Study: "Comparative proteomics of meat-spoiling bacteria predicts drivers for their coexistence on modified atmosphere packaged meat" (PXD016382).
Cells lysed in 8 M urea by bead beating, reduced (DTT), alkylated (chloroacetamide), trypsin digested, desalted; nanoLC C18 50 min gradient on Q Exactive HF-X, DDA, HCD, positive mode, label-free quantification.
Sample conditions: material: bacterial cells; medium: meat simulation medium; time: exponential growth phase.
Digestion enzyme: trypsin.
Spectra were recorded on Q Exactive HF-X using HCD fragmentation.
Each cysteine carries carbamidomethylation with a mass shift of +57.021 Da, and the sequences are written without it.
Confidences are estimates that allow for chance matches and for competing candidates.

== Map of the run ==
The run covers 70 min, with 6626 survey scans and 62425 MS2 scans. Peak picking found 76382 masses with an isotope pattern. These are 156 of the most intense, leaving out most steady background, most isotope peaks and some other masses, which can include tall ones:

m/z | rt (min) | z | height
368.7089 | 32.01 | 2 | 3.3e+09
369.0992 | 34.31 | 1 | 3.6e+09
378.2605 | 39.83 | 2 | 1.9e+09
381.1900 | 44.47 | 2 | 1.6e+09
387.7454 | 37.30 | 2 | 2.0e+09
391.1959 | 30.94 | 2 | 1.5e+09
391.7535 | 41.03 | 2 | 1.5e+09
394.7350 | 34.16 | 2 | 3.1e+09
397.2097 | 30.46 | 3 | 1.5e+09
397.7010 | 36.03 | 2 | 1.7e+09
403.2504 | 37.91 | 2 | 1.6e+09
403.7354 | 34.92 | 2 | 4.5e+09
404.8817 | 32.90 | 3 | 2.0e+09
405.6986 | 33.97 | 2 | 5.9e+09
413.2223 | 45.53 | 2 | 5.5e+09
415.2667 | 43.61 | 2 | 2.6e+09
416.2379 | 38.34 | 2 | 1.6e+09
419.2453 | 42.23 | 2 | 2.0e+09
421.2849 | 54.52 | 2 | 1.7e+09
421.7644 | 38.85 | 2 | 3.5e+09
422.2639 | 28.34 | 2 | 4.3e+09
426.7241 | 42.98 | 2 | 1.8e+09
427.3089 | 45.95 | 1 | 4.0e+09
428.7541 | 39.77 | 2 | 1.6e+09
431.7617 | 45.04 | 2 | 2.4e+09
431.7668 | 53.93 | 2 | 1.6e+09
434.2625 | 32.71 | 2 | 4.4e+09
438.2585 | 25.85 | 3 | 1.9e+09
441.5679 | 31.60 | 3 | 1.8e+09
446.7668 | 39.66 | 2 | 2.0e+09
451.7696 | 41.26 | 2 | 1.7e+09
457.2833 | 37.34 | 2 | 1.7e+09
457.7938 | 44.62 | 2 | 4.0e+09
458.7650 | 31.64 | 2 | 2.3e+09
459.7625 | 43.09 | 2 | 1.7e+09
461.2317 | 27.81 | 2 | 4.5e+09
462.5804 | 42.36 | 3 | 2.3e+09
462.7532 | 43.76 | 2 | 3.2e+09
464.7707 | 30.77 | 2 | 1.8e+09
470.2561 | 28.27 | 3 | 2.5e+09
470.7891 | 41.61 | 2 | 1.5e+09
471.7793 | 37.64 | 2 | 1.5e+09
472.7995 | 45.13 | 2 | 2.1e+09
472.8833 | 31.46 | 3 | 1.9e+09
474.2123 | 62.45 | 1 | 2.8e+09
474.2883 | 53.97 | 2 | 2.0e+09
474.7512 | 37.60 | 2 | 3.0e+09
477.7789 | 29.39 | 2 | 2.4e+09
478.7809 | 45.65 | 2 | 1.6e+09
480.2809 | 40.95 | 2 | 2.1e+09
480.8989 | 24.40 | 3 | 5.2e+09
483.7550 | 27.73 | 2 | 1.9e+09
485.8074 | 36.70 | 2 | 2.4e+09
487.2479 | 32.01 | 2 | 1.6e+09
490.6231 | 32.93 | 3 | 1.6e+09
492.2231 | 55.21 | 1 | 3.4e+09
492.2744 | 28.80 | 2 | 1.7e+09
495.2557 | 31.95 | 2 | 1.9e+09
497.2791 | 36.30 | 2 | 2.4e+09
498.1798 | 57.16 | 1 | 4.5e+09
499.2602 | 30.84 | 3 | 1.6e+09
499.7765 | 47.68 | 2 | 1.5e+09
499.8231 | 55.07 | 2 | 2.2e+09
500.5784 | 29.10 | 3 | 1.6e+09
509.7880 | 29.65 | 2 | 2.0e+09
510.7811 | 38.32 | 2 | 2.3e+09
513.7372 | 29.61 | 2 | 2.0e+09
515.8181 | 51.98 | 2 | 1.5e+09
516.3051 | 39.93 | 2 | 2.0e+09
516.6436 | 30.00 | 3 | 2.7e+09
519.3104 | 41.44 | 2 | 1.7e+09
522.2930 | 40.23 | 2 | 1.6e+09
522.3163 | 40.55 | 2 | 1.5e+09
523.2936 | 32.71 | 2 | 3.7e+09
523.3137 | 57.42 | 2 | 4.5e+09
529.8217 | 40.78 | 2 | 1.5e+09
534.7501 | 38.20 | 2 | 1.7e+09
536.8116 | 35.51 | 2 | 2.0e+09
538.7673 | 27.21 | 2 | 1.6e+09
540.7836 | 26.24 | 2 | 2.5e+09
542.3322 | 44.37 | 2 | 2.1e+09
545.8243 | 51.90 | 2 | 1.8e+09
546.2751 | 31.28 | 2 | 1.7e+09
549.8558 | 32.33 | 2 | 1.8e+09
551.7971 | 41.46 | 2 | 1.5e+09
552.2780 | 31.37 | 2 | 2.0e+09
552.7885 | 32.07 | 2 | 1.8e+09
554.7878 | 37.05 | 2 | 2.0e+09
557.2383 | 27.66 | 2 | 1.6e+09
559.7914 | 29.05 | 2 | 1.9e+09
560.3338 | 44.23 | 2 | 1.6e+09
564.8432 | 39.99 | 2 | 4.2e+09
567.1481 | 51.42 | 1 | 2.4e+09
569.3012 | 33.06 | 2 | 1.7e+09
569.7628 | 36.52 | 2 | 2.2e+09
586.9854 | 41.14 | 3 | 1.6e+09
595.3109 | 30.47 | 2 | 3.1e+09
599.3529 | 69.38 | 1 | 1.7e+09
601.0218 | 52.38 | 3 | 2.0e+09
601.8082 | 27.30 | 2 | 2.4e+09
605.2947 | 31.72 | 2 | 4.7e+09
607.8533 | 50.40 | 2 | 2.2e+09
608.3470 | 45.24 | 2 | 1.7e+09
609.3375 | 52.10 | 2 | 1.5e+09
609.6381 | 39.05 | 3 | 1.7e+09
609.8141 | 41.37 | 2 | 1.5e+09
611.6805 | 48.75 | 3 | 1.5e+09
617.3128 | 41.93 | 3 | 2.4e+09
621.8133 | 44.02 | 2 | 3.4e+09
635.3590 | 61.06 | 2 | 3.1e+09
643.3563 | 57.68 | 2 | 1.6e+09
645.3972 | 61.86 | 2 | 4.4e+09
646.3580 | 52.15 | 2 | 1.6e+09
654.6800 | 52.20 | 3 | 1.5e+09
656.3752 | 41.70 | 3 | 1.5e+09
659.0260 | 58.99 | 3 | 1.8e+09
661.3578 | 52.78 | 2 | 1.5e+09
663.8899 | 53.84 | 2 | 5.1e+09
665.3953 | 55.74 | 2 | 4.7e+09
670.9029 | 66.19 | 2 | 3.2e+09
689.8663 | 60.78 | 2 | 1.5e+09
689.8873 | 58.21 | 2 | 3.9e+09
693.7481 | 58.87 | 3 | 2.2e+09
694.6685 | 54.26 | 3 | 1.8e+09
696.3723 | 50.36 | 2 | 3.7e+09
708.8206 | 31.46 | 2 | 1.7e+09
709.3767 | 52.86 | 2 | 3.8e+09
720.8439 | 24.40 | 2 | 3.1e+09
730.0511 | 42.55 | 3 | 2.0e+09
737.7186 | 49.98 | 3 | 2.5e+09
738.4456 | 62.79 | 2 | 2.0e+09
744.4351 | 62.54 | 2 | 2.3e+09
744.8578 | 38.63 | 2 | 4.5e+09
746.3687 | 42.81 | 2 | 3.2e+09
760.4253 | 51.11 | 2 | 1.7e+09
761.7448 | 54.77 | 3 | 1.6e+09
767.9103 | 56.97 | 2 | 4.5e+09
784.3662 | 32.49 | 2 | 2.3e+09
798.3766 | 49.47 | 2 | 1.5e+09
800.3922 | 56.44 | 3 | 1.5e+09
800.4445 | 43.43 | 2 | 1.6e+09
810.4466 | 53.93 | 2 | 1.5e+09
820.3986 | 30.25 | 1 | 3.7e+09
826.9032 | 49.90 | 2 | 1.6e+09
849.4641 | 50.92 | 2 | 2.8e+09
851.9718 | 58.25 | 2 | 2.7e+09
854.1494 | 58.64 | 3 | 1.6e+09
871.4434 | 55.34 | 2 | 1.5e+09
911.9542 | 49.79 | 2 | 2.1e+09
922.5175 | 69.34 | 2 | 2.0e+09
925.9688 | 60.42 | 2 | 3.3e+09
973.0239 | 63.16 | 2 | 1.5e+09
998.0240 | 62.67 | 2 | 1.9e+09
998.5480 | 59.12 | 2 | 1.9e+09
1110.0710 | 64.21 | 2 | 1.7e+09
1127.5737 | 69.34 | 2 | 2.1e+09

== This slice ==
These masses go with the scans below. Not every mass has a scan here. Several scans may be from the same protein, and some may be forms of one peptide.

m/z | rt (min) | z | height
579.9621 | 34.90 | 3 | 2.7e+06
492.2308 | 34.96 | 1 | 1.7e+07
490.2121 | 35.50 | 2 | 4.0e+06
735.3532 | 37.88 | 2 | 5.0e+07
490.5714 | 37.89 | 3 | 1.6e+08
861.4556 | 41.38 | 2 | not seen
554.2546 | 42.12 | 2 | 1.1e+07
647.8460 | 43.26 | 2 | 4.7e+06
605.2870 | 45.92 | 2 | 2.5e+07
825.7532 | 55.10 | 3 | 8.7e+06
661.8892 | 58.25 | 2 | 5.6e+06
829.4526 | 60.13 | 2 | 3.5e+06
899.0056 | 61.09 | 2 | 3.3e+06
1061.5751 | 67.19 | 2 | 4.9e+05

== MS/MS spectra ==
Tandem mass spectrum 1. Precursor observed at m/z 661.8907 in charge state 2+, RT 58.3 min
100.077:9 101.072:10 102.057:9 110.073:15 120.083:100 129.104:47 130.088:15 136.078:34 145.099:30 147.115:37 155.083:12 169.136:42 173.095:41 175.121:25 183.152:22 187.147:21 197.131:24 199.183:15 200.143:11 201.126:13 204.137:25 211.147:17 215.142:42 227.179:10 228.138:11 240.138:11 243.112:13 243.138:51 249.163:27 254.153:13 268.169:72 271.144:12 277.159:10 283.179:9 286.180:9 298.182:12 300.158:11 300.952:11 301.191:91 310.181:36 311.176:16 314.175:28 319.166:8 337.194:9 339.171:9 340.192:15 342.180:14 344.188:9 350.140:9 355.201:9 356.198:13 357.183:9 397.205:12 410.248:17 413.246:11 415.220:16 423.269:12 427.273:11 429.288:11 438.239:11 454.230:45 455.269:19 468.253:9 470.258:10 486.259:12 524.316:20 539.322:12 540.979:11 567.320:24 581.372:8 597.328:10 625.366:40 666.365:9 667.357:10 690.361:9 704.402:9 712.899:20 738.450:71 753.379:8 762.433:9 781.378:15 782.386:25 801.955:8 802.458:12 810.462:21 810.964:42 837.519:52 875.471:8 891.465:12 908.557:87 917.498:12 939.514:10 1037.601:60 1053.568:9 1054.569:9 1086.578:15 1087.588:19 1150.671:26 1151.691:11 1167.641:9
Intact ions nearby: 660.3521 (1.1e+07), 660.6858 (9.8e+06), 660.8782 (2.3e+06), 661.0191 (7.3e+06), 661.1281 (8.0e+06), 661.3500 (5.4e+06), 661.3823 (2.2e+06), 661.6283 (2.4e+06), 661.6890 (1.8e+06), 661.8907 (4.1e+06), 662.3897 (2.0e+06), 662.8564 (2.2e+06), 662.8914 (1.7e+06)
Ions assigned: y1 +K 147.115, y2 +Y 310.181, y3 +I 423.269, y4 +T 524.316, y5 +T 625.366, y6 +I 738.450, y7 +V 837.519, y8 +A 908.557, y9 +E 1037.601, b2 +AT 173.095, b3 +L 286.180, b4 +E 415.220, b5 +A 486.259, y1-H2O 129.104, y1-NH3 130.088, b2-H2O 155.083, b3-H2O 268.169, b5-H2O 468.253, b6-H2O 567.320, a2 145.099, int. EAV 300.158, int. LEA 314.175, int. TLE 344.188, int. LEAV 413.246, immonium E 102.057, immonium Y 136.078
Putative peptide: ATLEAVITTIYK (99%)
Protein: GNAT family N-acetyltransferase (RAK27_13185, A0AAW9K1J9)
Probable co-eluting peptide: VGNALPLENIPVGTVIHNIEMKPGK/4 at m/z 660.88, with y2 204.137, b3 271.144, y3 301.191, b4 342.180, y4 429.288, b5 455.269, y7 802.458, y9 1053.568

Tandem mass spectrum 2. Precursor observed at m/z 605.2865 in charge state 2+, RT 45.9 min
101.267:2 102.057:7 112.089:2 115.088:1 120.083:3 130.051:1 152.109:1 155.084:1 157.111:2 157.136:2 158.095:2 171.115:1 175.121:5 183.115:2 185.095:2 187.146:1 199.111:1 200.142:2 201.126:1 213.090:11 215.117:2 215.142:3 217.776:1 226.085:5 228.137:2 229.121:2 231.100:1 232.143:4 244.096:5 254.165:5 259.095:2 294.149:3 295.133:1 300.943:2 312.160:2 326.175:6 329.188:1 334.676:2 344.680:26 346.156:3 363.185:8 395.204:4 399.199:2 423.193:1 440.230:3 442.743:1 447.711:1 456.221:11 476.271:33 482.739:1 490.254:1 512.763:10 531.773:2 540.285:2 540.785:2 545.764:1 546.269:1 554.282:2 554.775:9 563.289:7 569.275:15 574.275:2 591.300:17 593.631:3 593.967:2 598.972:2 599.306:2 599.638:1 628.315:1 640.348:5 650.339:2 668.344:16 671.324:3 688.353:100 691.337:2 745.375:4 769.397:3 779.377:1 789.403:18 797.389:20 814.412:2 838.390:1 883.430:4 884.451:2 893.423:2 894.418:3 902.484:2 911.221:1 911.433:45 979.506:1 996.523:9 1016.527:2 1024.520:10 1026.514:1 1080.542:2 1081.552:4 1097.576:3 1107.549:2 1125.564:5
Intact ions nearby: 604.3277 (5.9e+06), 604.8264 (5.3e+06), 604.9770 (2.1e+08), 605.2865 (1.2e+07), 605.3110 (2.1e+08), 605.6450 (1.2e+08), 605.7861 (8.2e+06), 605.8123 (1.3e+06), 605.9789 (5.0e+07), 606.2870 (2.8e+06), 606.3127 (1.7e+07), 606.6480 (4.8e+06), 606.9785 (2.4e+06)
Ions assigned: -
Putative peptide: unknown

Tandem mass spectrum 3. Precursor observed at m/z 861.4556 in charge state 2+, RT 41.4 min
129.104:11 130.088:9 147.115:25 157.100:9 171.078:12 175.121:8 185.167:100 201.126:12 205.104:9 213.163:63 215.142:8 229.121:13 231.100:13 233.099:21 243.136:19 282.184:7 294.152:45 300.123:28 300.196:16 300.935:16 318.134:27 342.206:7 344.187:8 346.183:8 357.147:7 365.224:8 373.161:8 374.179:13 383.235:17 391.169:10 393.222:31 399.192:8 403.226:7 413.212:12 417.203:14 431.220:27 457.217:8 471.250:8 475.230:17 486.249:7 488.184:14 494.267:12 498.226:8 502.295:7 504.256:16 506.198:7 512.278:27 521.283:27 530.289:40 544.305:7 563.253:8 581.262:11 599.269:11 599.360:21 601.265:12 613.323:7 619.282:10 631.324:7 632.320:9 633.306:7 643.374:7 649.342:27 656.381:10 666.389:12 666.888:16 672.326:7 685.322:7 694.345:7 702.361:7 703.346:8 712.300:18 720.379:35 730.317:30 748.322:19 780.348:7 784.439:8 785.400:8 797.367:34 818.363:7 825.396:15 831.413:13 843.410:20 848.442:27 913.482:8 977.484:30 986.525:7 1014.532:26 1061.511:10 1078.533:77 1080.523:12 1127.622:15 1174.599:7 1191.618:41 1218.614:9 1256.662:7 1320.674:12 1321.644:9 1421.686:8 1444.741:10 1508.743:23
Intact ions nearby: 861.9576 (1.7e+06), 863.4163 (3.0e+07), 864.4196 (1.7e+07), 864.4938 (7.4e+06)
Ions assigned: -
Putative peptide: not identified

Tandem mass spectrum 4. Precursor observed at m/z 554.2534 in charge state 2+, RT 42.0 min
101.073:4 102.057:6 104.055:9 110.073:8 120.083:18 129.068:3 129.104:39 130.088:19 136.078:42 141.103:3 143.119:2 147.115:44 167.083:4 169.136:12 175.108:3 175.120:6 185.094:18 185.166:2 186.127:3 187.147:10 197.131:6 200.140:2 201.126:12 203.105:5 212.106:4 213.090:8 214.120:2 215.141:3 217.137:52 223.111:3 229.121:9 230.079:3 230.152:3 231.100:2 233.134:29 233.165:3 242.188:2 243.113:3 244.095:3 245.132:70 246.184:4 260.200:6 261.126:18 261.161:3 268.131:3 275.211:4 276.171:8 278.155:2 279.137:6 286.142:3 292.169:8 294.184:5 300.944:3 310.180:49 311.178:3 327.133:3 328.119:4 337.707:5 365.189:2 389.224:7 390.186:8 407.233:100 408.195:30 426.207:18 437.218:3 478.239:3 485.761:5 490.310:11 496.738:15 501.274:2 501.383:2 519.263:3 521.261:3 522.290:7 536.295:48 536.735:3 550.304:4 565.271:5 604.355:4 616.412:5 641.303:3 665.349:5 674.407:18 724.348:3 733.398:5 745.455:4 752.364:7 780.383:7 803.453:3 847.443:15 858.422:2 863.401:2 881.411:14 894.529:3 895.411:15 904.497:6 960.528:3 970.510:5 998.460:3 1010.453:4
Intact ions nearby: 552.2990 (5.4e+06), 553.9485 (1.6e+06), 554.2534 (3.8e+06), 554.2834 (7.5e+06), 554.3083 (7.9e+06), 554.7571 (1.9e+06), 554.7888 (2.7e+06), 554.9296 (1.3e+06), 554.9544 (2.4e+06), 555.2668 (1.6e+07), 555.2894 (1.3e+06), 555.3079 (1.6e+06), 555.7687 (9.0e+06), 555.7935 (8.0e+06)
Ions assigned: y1 +K 147.115, y2 +L 260.200, y6 780.383, y7 +D 895.411, y8++ +P 496.738, b2 +DP 213.090, b3 +D 328.119, y1-H2O 129.104, y1-NH3 130.088, y2-H2O 242.188, a2 185.094, immonium E 102.057, immonium F 120.083
Putative peptide: DPDDEEFLK (99%)
Protein: Aldo/keto reductase (RAK27_15560, A0AAW9K955)
Probable co-eluting peptide: M[+15.9949]LNENPFVK/2 at m/z 554.28, with y2 246.184, y4 490.310, y5 604.355, y6 733.398, y7 847.443, y8 960.528

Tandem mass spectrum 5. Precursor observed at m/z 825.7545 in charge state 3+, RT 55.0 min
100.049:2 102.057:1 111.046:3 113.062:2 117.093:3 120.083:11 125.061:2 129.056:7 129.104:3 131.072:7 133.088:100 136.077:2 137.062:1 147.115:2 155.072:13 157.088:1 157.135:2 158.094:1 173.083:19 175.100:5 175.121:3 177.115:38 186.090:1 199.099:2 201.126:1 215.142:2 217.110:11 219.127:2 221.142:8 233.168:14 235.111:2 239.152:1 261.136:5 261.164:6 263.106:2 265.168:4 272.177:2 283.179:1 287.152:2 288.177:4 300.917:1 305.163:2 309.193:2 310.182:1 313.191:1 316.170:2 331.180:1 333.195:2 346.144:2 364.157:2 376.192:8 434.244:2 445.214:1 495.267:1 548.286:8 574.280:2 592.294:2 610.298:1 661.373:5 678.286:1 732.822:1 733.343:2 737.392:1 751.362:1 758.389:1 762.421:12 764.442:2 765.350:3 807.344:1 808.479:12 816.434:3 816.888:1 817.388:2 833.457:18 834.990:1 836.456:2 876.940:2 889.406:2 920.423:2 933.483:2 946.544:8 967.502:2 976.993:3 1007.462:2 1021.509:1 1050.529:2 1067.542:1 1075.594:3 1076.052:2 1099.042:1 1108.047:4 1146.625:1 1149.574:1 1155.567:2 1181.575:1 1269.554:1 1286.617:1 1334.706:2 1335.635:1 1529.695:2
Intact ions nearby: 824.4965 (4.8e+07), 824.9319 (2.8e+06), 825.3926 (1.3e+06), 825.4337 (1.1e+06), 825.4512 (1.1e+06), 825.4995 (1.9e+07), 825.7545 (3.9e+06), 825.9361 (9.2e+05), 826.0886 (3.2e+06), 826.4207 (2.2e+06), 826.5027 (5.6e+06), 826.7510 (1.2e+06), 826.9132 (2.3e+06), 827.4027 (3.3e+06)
Ions assigned: y1 +R 175.121, y3 +GT 333.195, y4 +T 434.244, y5 +N 548.286, y6 +L 661.373, y7 +T 762.421, y8 +A 833.457, y9 +I 946.544, y10 +E 1075.594, y11 +A 1146.625, y16++ 876.940, y17++ +L 933.483, y18++ +S 976.993, y19++ +F 1050.529, y20++ +D 1108.047, y21++ +F 1181.575, b2 +IF 261.164, b3 +D 376.192, b5 +FS 610.298, b9 1067.542, b13 1529.695, b13++ 765.350, b18++ 1021.509, y1-NH3 158.094, y3-NH3 316.170, y8-NH3 816.434, y20-CH4SO++ 1076.052, y20-H2O++ 1099.042, y21-CH4SO++ 1149.574, b5-H2O 592.294, a2 233.168, immonium E 102.057, immonium F 120.083
Putative peptide: IFDFSLSKEDM[+15.9949]AEIATLNTGTR (99%)
Protein: Aldo/keto reductase (RAK27_15560, A0AAW9K955)

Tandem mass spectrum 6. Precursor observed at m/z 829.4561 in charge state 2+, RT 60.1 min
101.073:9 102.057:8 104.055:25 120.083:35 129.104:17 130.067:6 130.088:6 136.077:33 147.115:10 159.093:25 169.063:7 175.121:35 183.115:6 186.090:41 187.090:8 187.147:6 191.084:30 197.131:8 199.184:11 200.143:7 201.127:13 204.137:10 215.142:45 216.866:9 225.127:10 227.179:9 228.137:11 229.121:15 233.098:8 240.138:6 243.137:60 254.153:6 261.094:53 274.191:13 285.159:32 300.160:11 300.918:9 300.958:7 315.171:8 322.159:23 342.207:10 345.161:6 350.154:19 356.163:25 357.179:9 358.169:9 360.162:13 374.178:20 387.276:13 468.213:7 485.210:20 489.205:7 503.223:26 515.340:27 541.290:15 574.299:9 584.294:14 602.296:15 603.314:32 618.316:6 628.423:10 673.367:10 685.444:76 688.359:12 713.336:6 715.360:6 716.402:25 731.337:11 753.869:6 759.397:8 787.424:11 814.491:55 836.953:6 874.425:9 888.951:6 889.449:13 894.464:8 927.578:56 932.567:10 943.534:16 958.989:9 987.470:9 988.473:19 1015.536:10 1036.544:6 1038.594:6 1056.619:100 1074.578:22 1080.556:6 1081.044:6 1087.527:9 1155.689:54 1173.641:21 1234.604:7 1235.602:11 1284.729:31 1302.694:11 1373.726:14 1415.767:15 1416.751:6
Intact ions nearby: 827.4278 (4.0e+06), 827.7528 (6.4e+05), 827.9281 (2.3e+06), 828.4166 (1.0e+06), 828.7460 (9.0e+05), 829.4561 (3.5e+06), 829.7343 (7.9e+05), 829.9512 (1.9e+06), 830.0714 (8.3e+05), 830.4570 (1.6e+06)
Ions assigned: y1 +R 175.121, y2 +V 274.191, y3 +L 387.276, y4 +Q 515.340, y5 +I 628.423, y6 +G 685.444, y7 +E 814.491, y8 +L 927.578, y9 +E 1056.619, y10 +V 1155.689, y11 +E 1284.729, y12 +M 1415.767, b2 +EL 243.137, b3 +M 374.178, b4 +E 503.223, b5 +V 602.296, b6 +E 731.337, y9-H2O 1038.594, b2-H2O 225.127, b3-H2O 356.163, b4-H2O 485.210, b6-H2O 713.336, a1 102.057, a2 215.142, a5 574.299, int. EV-CO 201.127, int. EV 229.121, int. ME-CO 233.098, int. ME 261.094, int. LEG 300.160, int. VEL 342.207, int. EVE 358.169, int. MEV 360.162, int. MEVE 489.205, immonium Q 101.073, immonium M 104.055
Putative peptide: ELMEVELEGIQLVR (99%)
Protein: GNAT family N-acetyltransferase (RAK27_13185, A0AAW9K1J9)

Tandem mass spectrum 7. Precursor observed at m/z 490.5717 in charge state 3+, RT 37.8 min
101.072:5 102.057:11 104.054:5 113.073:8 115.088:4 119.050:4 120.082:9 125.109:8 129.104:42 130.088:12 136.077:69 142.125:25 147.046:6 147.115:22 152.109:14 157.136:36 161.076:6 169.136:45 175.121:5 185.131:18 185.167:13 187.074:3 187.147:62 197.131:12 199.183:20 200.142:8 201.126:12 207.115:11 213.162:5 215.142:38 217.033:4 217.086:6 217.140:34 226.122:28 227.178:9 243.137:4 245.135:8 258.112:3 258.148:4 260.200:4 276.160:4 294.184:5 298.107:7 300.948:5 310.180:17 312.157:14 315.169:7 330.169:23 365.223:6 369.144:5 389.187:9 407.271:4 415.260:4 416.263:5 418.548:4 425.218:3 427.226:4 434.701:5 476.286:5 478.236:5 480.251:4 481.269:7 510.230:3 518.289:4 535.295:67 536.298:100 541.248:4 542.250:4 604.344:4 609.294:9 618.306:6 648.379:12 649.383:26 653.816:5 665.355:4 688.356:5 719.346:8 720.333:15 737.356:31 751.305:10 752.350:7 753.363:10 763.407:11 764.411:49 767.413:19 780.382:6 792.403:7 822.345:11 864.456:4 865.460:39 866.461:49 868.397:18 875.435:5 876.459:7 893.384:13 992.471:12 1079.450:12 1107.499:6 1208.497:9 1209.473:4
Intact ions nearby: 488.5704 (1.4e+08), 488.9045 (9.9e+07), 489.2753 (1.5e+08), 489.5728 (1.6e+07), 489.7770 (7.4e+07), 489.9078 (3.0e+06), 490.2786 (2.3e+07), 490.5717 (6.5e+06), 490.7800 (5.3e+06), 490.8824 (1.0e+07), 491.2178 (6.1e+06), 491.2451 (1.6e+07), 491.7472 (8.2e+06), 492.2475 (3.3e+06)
Compared with scan 4, the neutral mass is about 362.20 Da heavier. Shared peaks include scan 4's y1, y2 and y6.
Ions assigned: y1 +K 147.115, y2 +L 260.200, y3 +F 407.271, y5 +EE 665.355, y6 +D 780.382, y8 +PD 992.471, y9 +D 1107.499, y10++ +K 618.306, y11++ +A 653.816, b4 478.236, y1-H2O 129.104, y1-NH3 130.088, y10-H2O++ 609.294, a2 207.115, int. AKD 315.169, immonium E 102.057, immonium F 120.082, immonium Y 136.077
Putative peptide: YAKDPDDEEFLK (99%)
Protein: Aldo/keto reductase (RAK27_15560, A0AAW9K955)
Probable co-eluting peptide: LMQEDAFK/2 at m/z 491.24, with b2 245.135, y2 294.184, y3 365.223, y4 480.251, y6 737.356, y7 868.397

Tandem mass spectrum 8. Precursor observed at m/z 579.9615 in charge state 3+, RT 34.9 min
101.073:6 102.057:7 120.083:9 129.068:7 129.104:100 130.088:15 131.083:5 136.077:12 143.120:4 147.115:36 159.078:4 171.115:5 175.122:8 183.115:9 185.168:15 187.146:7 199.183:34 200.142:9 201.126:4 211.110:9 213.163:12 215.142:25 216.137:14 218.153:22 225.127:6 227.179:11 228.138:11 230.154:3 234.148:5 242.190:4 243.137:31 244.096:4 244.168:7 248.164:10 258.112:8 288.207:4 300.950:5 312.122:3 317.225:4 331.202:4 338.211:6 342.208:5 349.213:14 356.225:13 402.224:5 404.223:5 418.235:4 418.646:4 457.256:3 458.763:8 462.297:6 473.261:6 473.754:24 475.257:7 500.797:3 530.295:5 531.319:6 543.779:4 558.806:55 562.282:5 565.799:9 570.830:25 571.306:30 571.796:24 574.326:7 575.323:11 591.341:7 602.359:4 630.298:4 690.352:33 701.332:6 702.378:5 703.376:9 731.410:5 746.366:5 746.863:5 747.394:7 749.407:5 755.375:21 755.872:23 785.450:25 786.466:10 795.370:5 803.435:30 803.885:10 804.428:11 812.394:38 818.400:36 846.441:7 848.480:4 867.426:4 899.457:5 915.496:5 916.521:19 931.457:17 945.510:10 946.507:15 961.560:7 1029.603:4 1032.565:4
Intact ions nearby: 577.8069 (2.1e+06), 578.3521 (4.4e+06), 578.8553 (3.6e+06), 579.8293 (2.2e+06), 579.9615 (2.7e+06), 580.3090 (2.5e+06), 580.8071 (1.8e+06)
Ions assigned: y1 +K 147.115, y2 +T 248.164, y3 +T 349.213, y4 +I 462.297, y5 +E 591.341, y12++ 755.375, y13++ +N 812.394, b2 +LN 228.138, y1-H2O 129.104, y1-NH3 130.088, y2-H2O 230.154, y3-H2O 331.202, y6-NH3 702.378, y8-NH3 931.457, y12-H2O++ 746.366, y12-NH3++ 746.863, y13-NH3++ 803.885, b2-NH3 211.110, a2 200.142, immonium Q 101.073, immonium E 102.057, immonium F 120.083, y6-NH3 isotope 703.376, y12++ isotope 755.872
Putative peptide: LNEERFDNQEITTK selected as M+1 (99%)
Protein: GNAT family N-acetyltransferase (RAK27_13185, A0AAW9K1J9)

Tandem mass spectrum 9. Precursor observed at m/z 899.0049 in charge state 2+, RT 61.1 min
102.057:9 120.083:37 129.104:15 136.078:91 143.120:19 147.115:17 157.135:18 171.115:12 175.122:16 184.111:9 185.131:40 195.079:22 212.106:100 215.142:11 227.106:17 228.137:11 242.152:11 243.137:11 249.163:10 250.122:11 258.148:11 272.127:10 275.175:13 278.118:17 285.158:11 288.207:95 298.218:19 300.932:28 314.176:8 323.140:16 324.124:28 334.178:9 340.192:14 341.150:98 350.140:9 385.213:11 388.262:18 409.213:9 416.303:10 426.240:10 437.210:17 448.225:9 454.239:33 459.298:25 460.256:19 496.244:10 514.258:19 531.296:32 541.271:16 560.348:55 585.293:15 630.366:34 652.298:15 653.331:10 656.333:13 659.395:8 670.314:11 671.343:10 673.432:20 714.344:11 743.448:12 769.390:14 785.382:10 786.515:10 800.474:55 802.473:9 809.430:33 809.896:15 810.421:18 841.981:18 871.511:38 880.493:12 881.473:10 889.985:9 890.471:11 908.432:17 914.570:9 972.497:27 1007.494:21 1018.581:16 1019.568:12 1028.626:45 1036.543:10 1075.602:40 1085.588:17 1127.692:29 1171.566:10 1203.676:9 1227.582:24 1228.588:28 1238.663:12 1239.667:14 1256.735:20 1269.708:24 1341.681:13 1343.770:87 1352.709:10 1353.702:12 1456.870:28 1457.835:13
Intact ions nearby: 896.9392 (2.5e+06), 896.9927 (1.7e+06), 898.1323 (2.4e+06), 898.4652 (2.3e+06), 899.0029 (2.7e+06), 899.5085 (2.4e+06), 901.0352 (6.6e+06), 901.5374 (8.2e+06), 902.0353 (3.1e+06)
Ions assigned: y1 +K 147.115, y2 +Q 275.175, y3 +L 388.262, y4 +A 459.298, y5 +T 560.348, y6 +I 673.432, y7 +L 786.515, y8 +Q 914.570, y9 +N 1028.626, y10 +V 1127.692, y11 +E 1256.735, y12 +S 1343.770, y15++ +PEI 841.981, b2 +NP 212.106, b3 +E 341.150, b4 +I 454.239, b5 +S 541.271, b6 +E 670.314, y1-H2O 129.104, y2-NH3 258.148, b2-NH3 195.079, b3-H2O 323.140, b3-NH3 324.124, b4-NH3 437.210, b6-H2O 652.298, a2 184.111, a4 426.240, int. PEI 340.192, immonium E 102.057
Putative peptide: NPEISEVNQLITALQK (99%)
Protein: GNAT family N-acetyltransferase (RAK27_13185, A0AAW9K1J9)
Probable co-eluting peptide: KGIYEGMEVYGINYGFAGLVAGDIR/3 at m/z 898.13, with y1 175.122, y2 288.207, y4 460.256, y5 531.296, y6 630.366, y7 743.448, y8 800.474, y9 871.511, b8 908.432, b9 1007.494, y10 1018.581, y11 1075.602, b11 1227.582, y12 1238.663, y13 1352.709

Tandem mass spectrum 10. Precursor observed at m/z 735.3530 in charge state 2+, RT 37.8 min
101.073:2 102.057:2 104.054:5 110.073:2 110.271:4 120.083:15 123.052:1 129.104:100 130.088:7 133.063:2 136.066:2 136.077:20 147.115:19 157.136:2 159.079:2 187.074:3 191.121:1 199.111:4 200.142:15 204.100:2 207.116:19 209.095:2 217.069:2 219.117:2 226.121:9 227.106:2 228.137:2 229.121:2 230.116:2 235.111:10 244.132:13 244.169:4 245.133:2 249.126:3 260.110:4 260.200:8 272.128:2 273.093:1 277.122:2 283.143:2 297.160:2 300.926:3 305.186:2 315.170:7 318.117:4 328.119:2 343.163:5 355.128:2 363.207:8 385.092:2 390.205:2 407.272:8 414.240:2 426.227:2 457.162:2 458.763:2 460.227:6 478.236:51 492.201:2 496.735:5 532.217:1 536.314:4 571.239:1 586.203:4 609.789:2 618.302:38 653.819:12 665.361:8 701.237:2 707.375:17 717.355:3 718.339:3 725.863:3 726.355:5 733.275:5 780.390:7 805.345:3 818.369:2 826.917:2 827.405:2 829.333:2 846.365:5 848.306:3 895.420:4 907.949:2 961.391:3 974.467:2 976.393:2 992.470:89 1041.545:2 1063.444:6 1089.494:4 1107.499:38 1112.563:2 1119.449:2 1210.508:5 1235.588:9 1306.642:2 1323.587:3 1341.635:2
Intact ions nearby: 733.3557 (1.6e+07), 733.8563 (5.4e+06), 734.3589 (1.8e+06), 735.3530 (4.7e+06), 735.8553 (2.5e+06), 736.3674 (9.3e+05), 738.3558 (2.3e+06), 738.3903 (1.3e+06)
Same neutral mass as scan 7, at another charge and at about the same time. Recurring here: scan 7's y2, y3, y5, y6, y8, y9, y10++ and y11++.
Ions assigned: y1 +K 147.115, y2 +L 260.200, y3 +F 407.272, y4 +E 536.314, y5 +E 665.361, y6 +D 780.390, y7 +D 895.420, y8 +P 992.470, y8++ 496.735, y9 +D 1107.499, y10 +K 1235.588, y10++ 618.302, y11 +A 1306.642, y11++ 653.819, b2 +YA 235.111, b3 +K 363.207, b4 +D 478.236, b7 +PDD 805.345, b9 +EE 1063.444, b9++ 532.217, b10 +F 1210.508, b11 +L 1323.587, y1-H2O 129.104, y1-NH3 130.088, y8-H2O 974.467, y9-H2O 1089.494, y10-NH3++ 609.789, b4-H2O 460.227, a2 207.116, p-H2O++ 726.355, int. AK 200.142, int. KD 244.132, int. EF-CO 249.126, int. EF 277.122, int. AKD 315.170, int. DPD 328.119, int. EFL 390.205, int. PDDE 457.162, int. PDDEE 586.203, int. PDDEEF 733.275, immonium E 102.057, immonium F 120.083, immonium Y 136.077
Putative peptide: YAKDPDDEEFLK (99%)
Protein: Aldo/keto reductase (RAK27_15560, A0AAW9K955)

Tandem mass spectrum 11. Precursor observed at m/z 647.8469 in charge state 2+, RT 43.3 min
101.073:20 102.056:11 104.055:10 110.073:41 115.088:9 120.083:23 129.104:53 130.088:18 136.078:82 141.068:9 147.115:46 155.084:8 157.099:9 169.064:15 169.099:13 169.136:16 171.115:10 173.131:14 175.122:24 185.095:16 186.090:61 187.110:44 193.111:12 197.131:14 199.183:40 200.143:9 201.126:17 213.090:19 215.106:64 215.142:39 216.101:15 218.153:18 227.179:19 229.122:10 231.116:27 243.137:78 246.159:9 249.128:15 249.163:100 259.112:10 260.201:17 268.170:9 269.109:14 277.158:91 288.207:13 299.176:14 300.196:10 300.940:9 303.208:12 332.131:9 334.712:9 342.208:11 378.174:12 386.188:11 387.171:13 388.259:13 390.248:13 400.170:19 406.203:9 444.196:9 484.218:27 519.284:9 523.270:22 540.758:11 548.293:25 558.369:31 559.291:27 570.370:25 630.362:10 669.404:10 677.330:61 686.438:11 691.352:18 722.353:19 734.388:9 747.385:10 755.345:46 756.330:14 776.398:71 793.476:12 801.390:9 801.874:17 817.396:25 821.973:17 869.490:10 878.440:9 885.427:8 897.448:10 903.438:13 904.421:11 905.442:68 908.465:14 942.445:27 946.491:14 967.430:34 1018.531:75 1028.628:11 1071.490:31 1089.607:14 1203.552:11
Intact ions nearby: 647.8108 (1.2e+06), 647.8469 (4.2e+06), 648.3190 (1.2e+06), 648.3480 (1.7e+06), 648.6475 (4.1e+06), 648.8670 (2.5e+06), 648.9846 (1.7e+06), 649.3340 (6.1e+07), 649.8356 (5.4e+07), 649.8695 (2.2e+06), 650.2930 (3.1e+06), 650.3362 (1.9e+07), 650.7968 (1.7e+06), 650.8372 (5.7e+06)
Ions assigned: y1 +R 175.122, y2 +A 246.159, y6 677.330, y7 +V 776.398, y8 +E 905.442, y9 +L 1018.531, b2 +LY 277.158, b3 +L 390.248, b4 +E 519.284, a2 249.163, int. LEV 342.208, int. YLE 406.203, immonium E 102.056, immonium Y 136.078
Putative peptide: LYLEVESTNAR (99%)
Protein: GNAT family N-acetyltransferase (RAK27_13185, A0AAW9K1J9)

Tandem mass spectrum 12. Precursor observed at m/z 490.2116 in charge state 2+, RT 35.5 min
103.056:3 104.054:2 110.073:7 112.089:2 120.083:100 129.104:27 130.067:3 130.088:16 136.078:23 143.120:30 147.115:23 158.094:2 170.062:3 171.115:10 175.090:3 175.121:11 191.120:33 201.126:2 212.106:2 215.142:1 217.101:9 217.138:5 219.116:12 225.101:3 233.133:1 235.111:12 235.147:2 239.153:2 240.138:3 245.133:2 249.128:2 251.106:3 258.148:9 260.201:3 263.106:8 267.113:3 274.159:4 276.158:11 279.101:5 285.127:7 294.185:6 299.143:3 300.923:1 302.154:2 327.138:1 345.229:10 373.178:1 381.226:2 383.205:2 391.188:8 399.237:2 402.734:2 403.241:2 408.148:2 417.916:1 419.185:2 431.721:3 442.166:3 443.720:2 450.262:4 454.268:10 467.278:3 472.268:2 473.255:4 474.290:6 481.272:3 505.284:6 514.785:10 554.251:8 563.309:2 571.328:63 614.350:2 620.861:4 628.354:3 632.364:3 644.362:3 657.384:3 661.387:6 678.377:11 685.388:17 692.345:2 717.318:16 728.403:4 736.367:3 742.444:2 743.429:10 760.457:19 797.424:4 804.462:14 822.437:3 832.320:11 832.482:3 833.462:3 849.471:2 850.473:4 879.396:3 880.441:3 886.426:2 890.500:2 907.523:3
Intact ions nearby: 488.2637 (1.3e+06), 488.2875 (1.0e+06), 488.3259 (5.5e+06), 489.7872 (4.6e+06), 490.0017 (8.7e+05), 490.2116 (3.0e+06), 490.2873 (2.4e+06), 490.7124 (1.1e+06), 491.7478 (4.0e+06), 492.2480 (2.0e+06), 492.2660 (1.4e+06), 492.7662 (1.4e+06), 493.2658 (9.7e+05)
Ions assigned: y1 +K 147.115, y2 +E 276.158, y3 +D 391.188, y4 +Y 554.251, y5 +Y 717.318, b2 +FD 263.106, y1-H2O 129.104, y1-NH3 130.088, y2-H2O 258.148, y3-H2O 373.178, a2 235.111, int. YDE 408.148, int. DYY 442.166, immonium F 120.083, immonium Y 136.078
Putative peptide: FDYYDEK (99%)
Protein: GNAT family N-acetyltransferase (RAK27_13185, A0AAW9K1J9)
Probable co-eluting peptide: AFVRPNFK/2 at m/z 489.79, with b2 219.116, y2 294.185, b4 474.290, y4 505.284, y5 661.387, b6 685.388, y6 760.457, y7 907.523

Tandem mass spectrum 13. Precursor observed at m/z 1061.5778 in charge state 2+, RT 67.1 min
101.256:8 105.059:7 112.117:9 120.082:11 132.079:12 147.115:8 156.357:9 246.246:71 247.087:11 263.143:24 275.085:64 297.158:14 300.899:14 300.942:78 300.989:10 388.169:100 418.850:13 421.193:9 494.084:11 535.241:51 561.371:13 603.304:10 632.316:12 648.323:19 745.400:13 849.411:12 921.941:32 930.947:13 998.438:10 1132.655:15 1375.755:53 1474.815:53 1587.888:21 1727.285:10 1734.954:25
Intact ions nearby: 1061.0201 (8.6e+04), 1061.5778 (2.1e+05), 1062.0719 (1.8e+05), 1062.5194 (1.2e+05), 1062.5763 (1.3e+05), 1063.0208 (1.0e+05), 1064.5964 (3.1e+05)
Ions assigned: y1 +K 147.115, y5 561.371, y10 1132.655, y12 +DQ 1375.755, y13 +V 1474.815, y14 +I 1587.888, y15 +F 1734.954, b2 +NC 275.085, b3 +L 388.169, b4 +F 535.241, b5 +I 648.323, a2 247.087, int. CLF 421.193, immonium F 120.082
Putative peptide: NCLFIVDQEDTLLTSIIK (90%)
Protein: GNAT family N-acetyltransferase (RAK27_13185, A0AAW9K1J9)

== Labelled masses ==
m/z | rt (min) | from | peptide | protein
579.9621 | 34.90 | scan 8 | LNEERFDNQEITTK selected as M+1 | GNAT family N-acetyltransferase (A0AAW9K1J9)
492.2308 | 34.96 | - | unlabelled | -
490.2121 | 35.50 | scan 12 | FDYYDEK | GNAT family N-acetyltransferase (A0AAW9K1J9)
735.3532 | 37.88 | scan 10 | YAKDPDDEEFLK | Aldo/keto reductase (A0AAW9K955)
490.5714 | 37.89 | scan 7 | YAKDPDDEEFLK | Aldo/keto reductase (A0AAW9K955)
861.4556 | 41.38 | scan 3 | unlabelled | -
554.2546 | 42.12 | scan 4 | DPDDEEFLK | Aldo/keto reductase (A0AAW9K955)
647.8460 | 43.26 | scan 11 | LYLEVESTNAR | GNAT family N-acetyltransferase (A0AAW9K1J9)
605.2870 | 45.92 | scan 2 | unlabelled | -
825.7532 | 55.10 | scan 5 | IFDFSLSKEDM[+15.9949]AEIATLNTGTR | Aldo/keto reductase (A0AAW9K955)
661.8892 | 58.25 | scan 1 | ATLEAVITTIYK | GNAT family N-acetyltransferase (A0AAW9K1J9)
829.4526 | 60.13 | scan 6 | ELMEVELEGIQLVR | GNAT family N-acetyltransferase (A0AAW9K1J9)
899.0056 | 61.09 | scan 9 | NPEISEVNQLITALQK | GNAT family N-acetyltransferase (A0AAW9K1J9)
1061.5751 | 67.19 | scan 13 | NCLFIVDQEDTLLTSIIK | GNAT family N-acetyltransferase (A0AAW9K1J9)

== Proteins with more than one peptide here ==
- Scans 1, 6, 8, 9, 11, 12 and 13: 7 peptides of GNAT family N-acetyltransferase (RAK27_13185, A0AAW9K1J9). These scans cover residues 23-38, 114-131, 176-203, 240-251, 257-267 and 283-289 of its 300 residues.
- Scans 4, 5, 7 and 10: 3 peptides of Aldo/keto reductase (RAK27_15560, A0AAW9K955). These scans cover residues 246-279 of its 286 residues.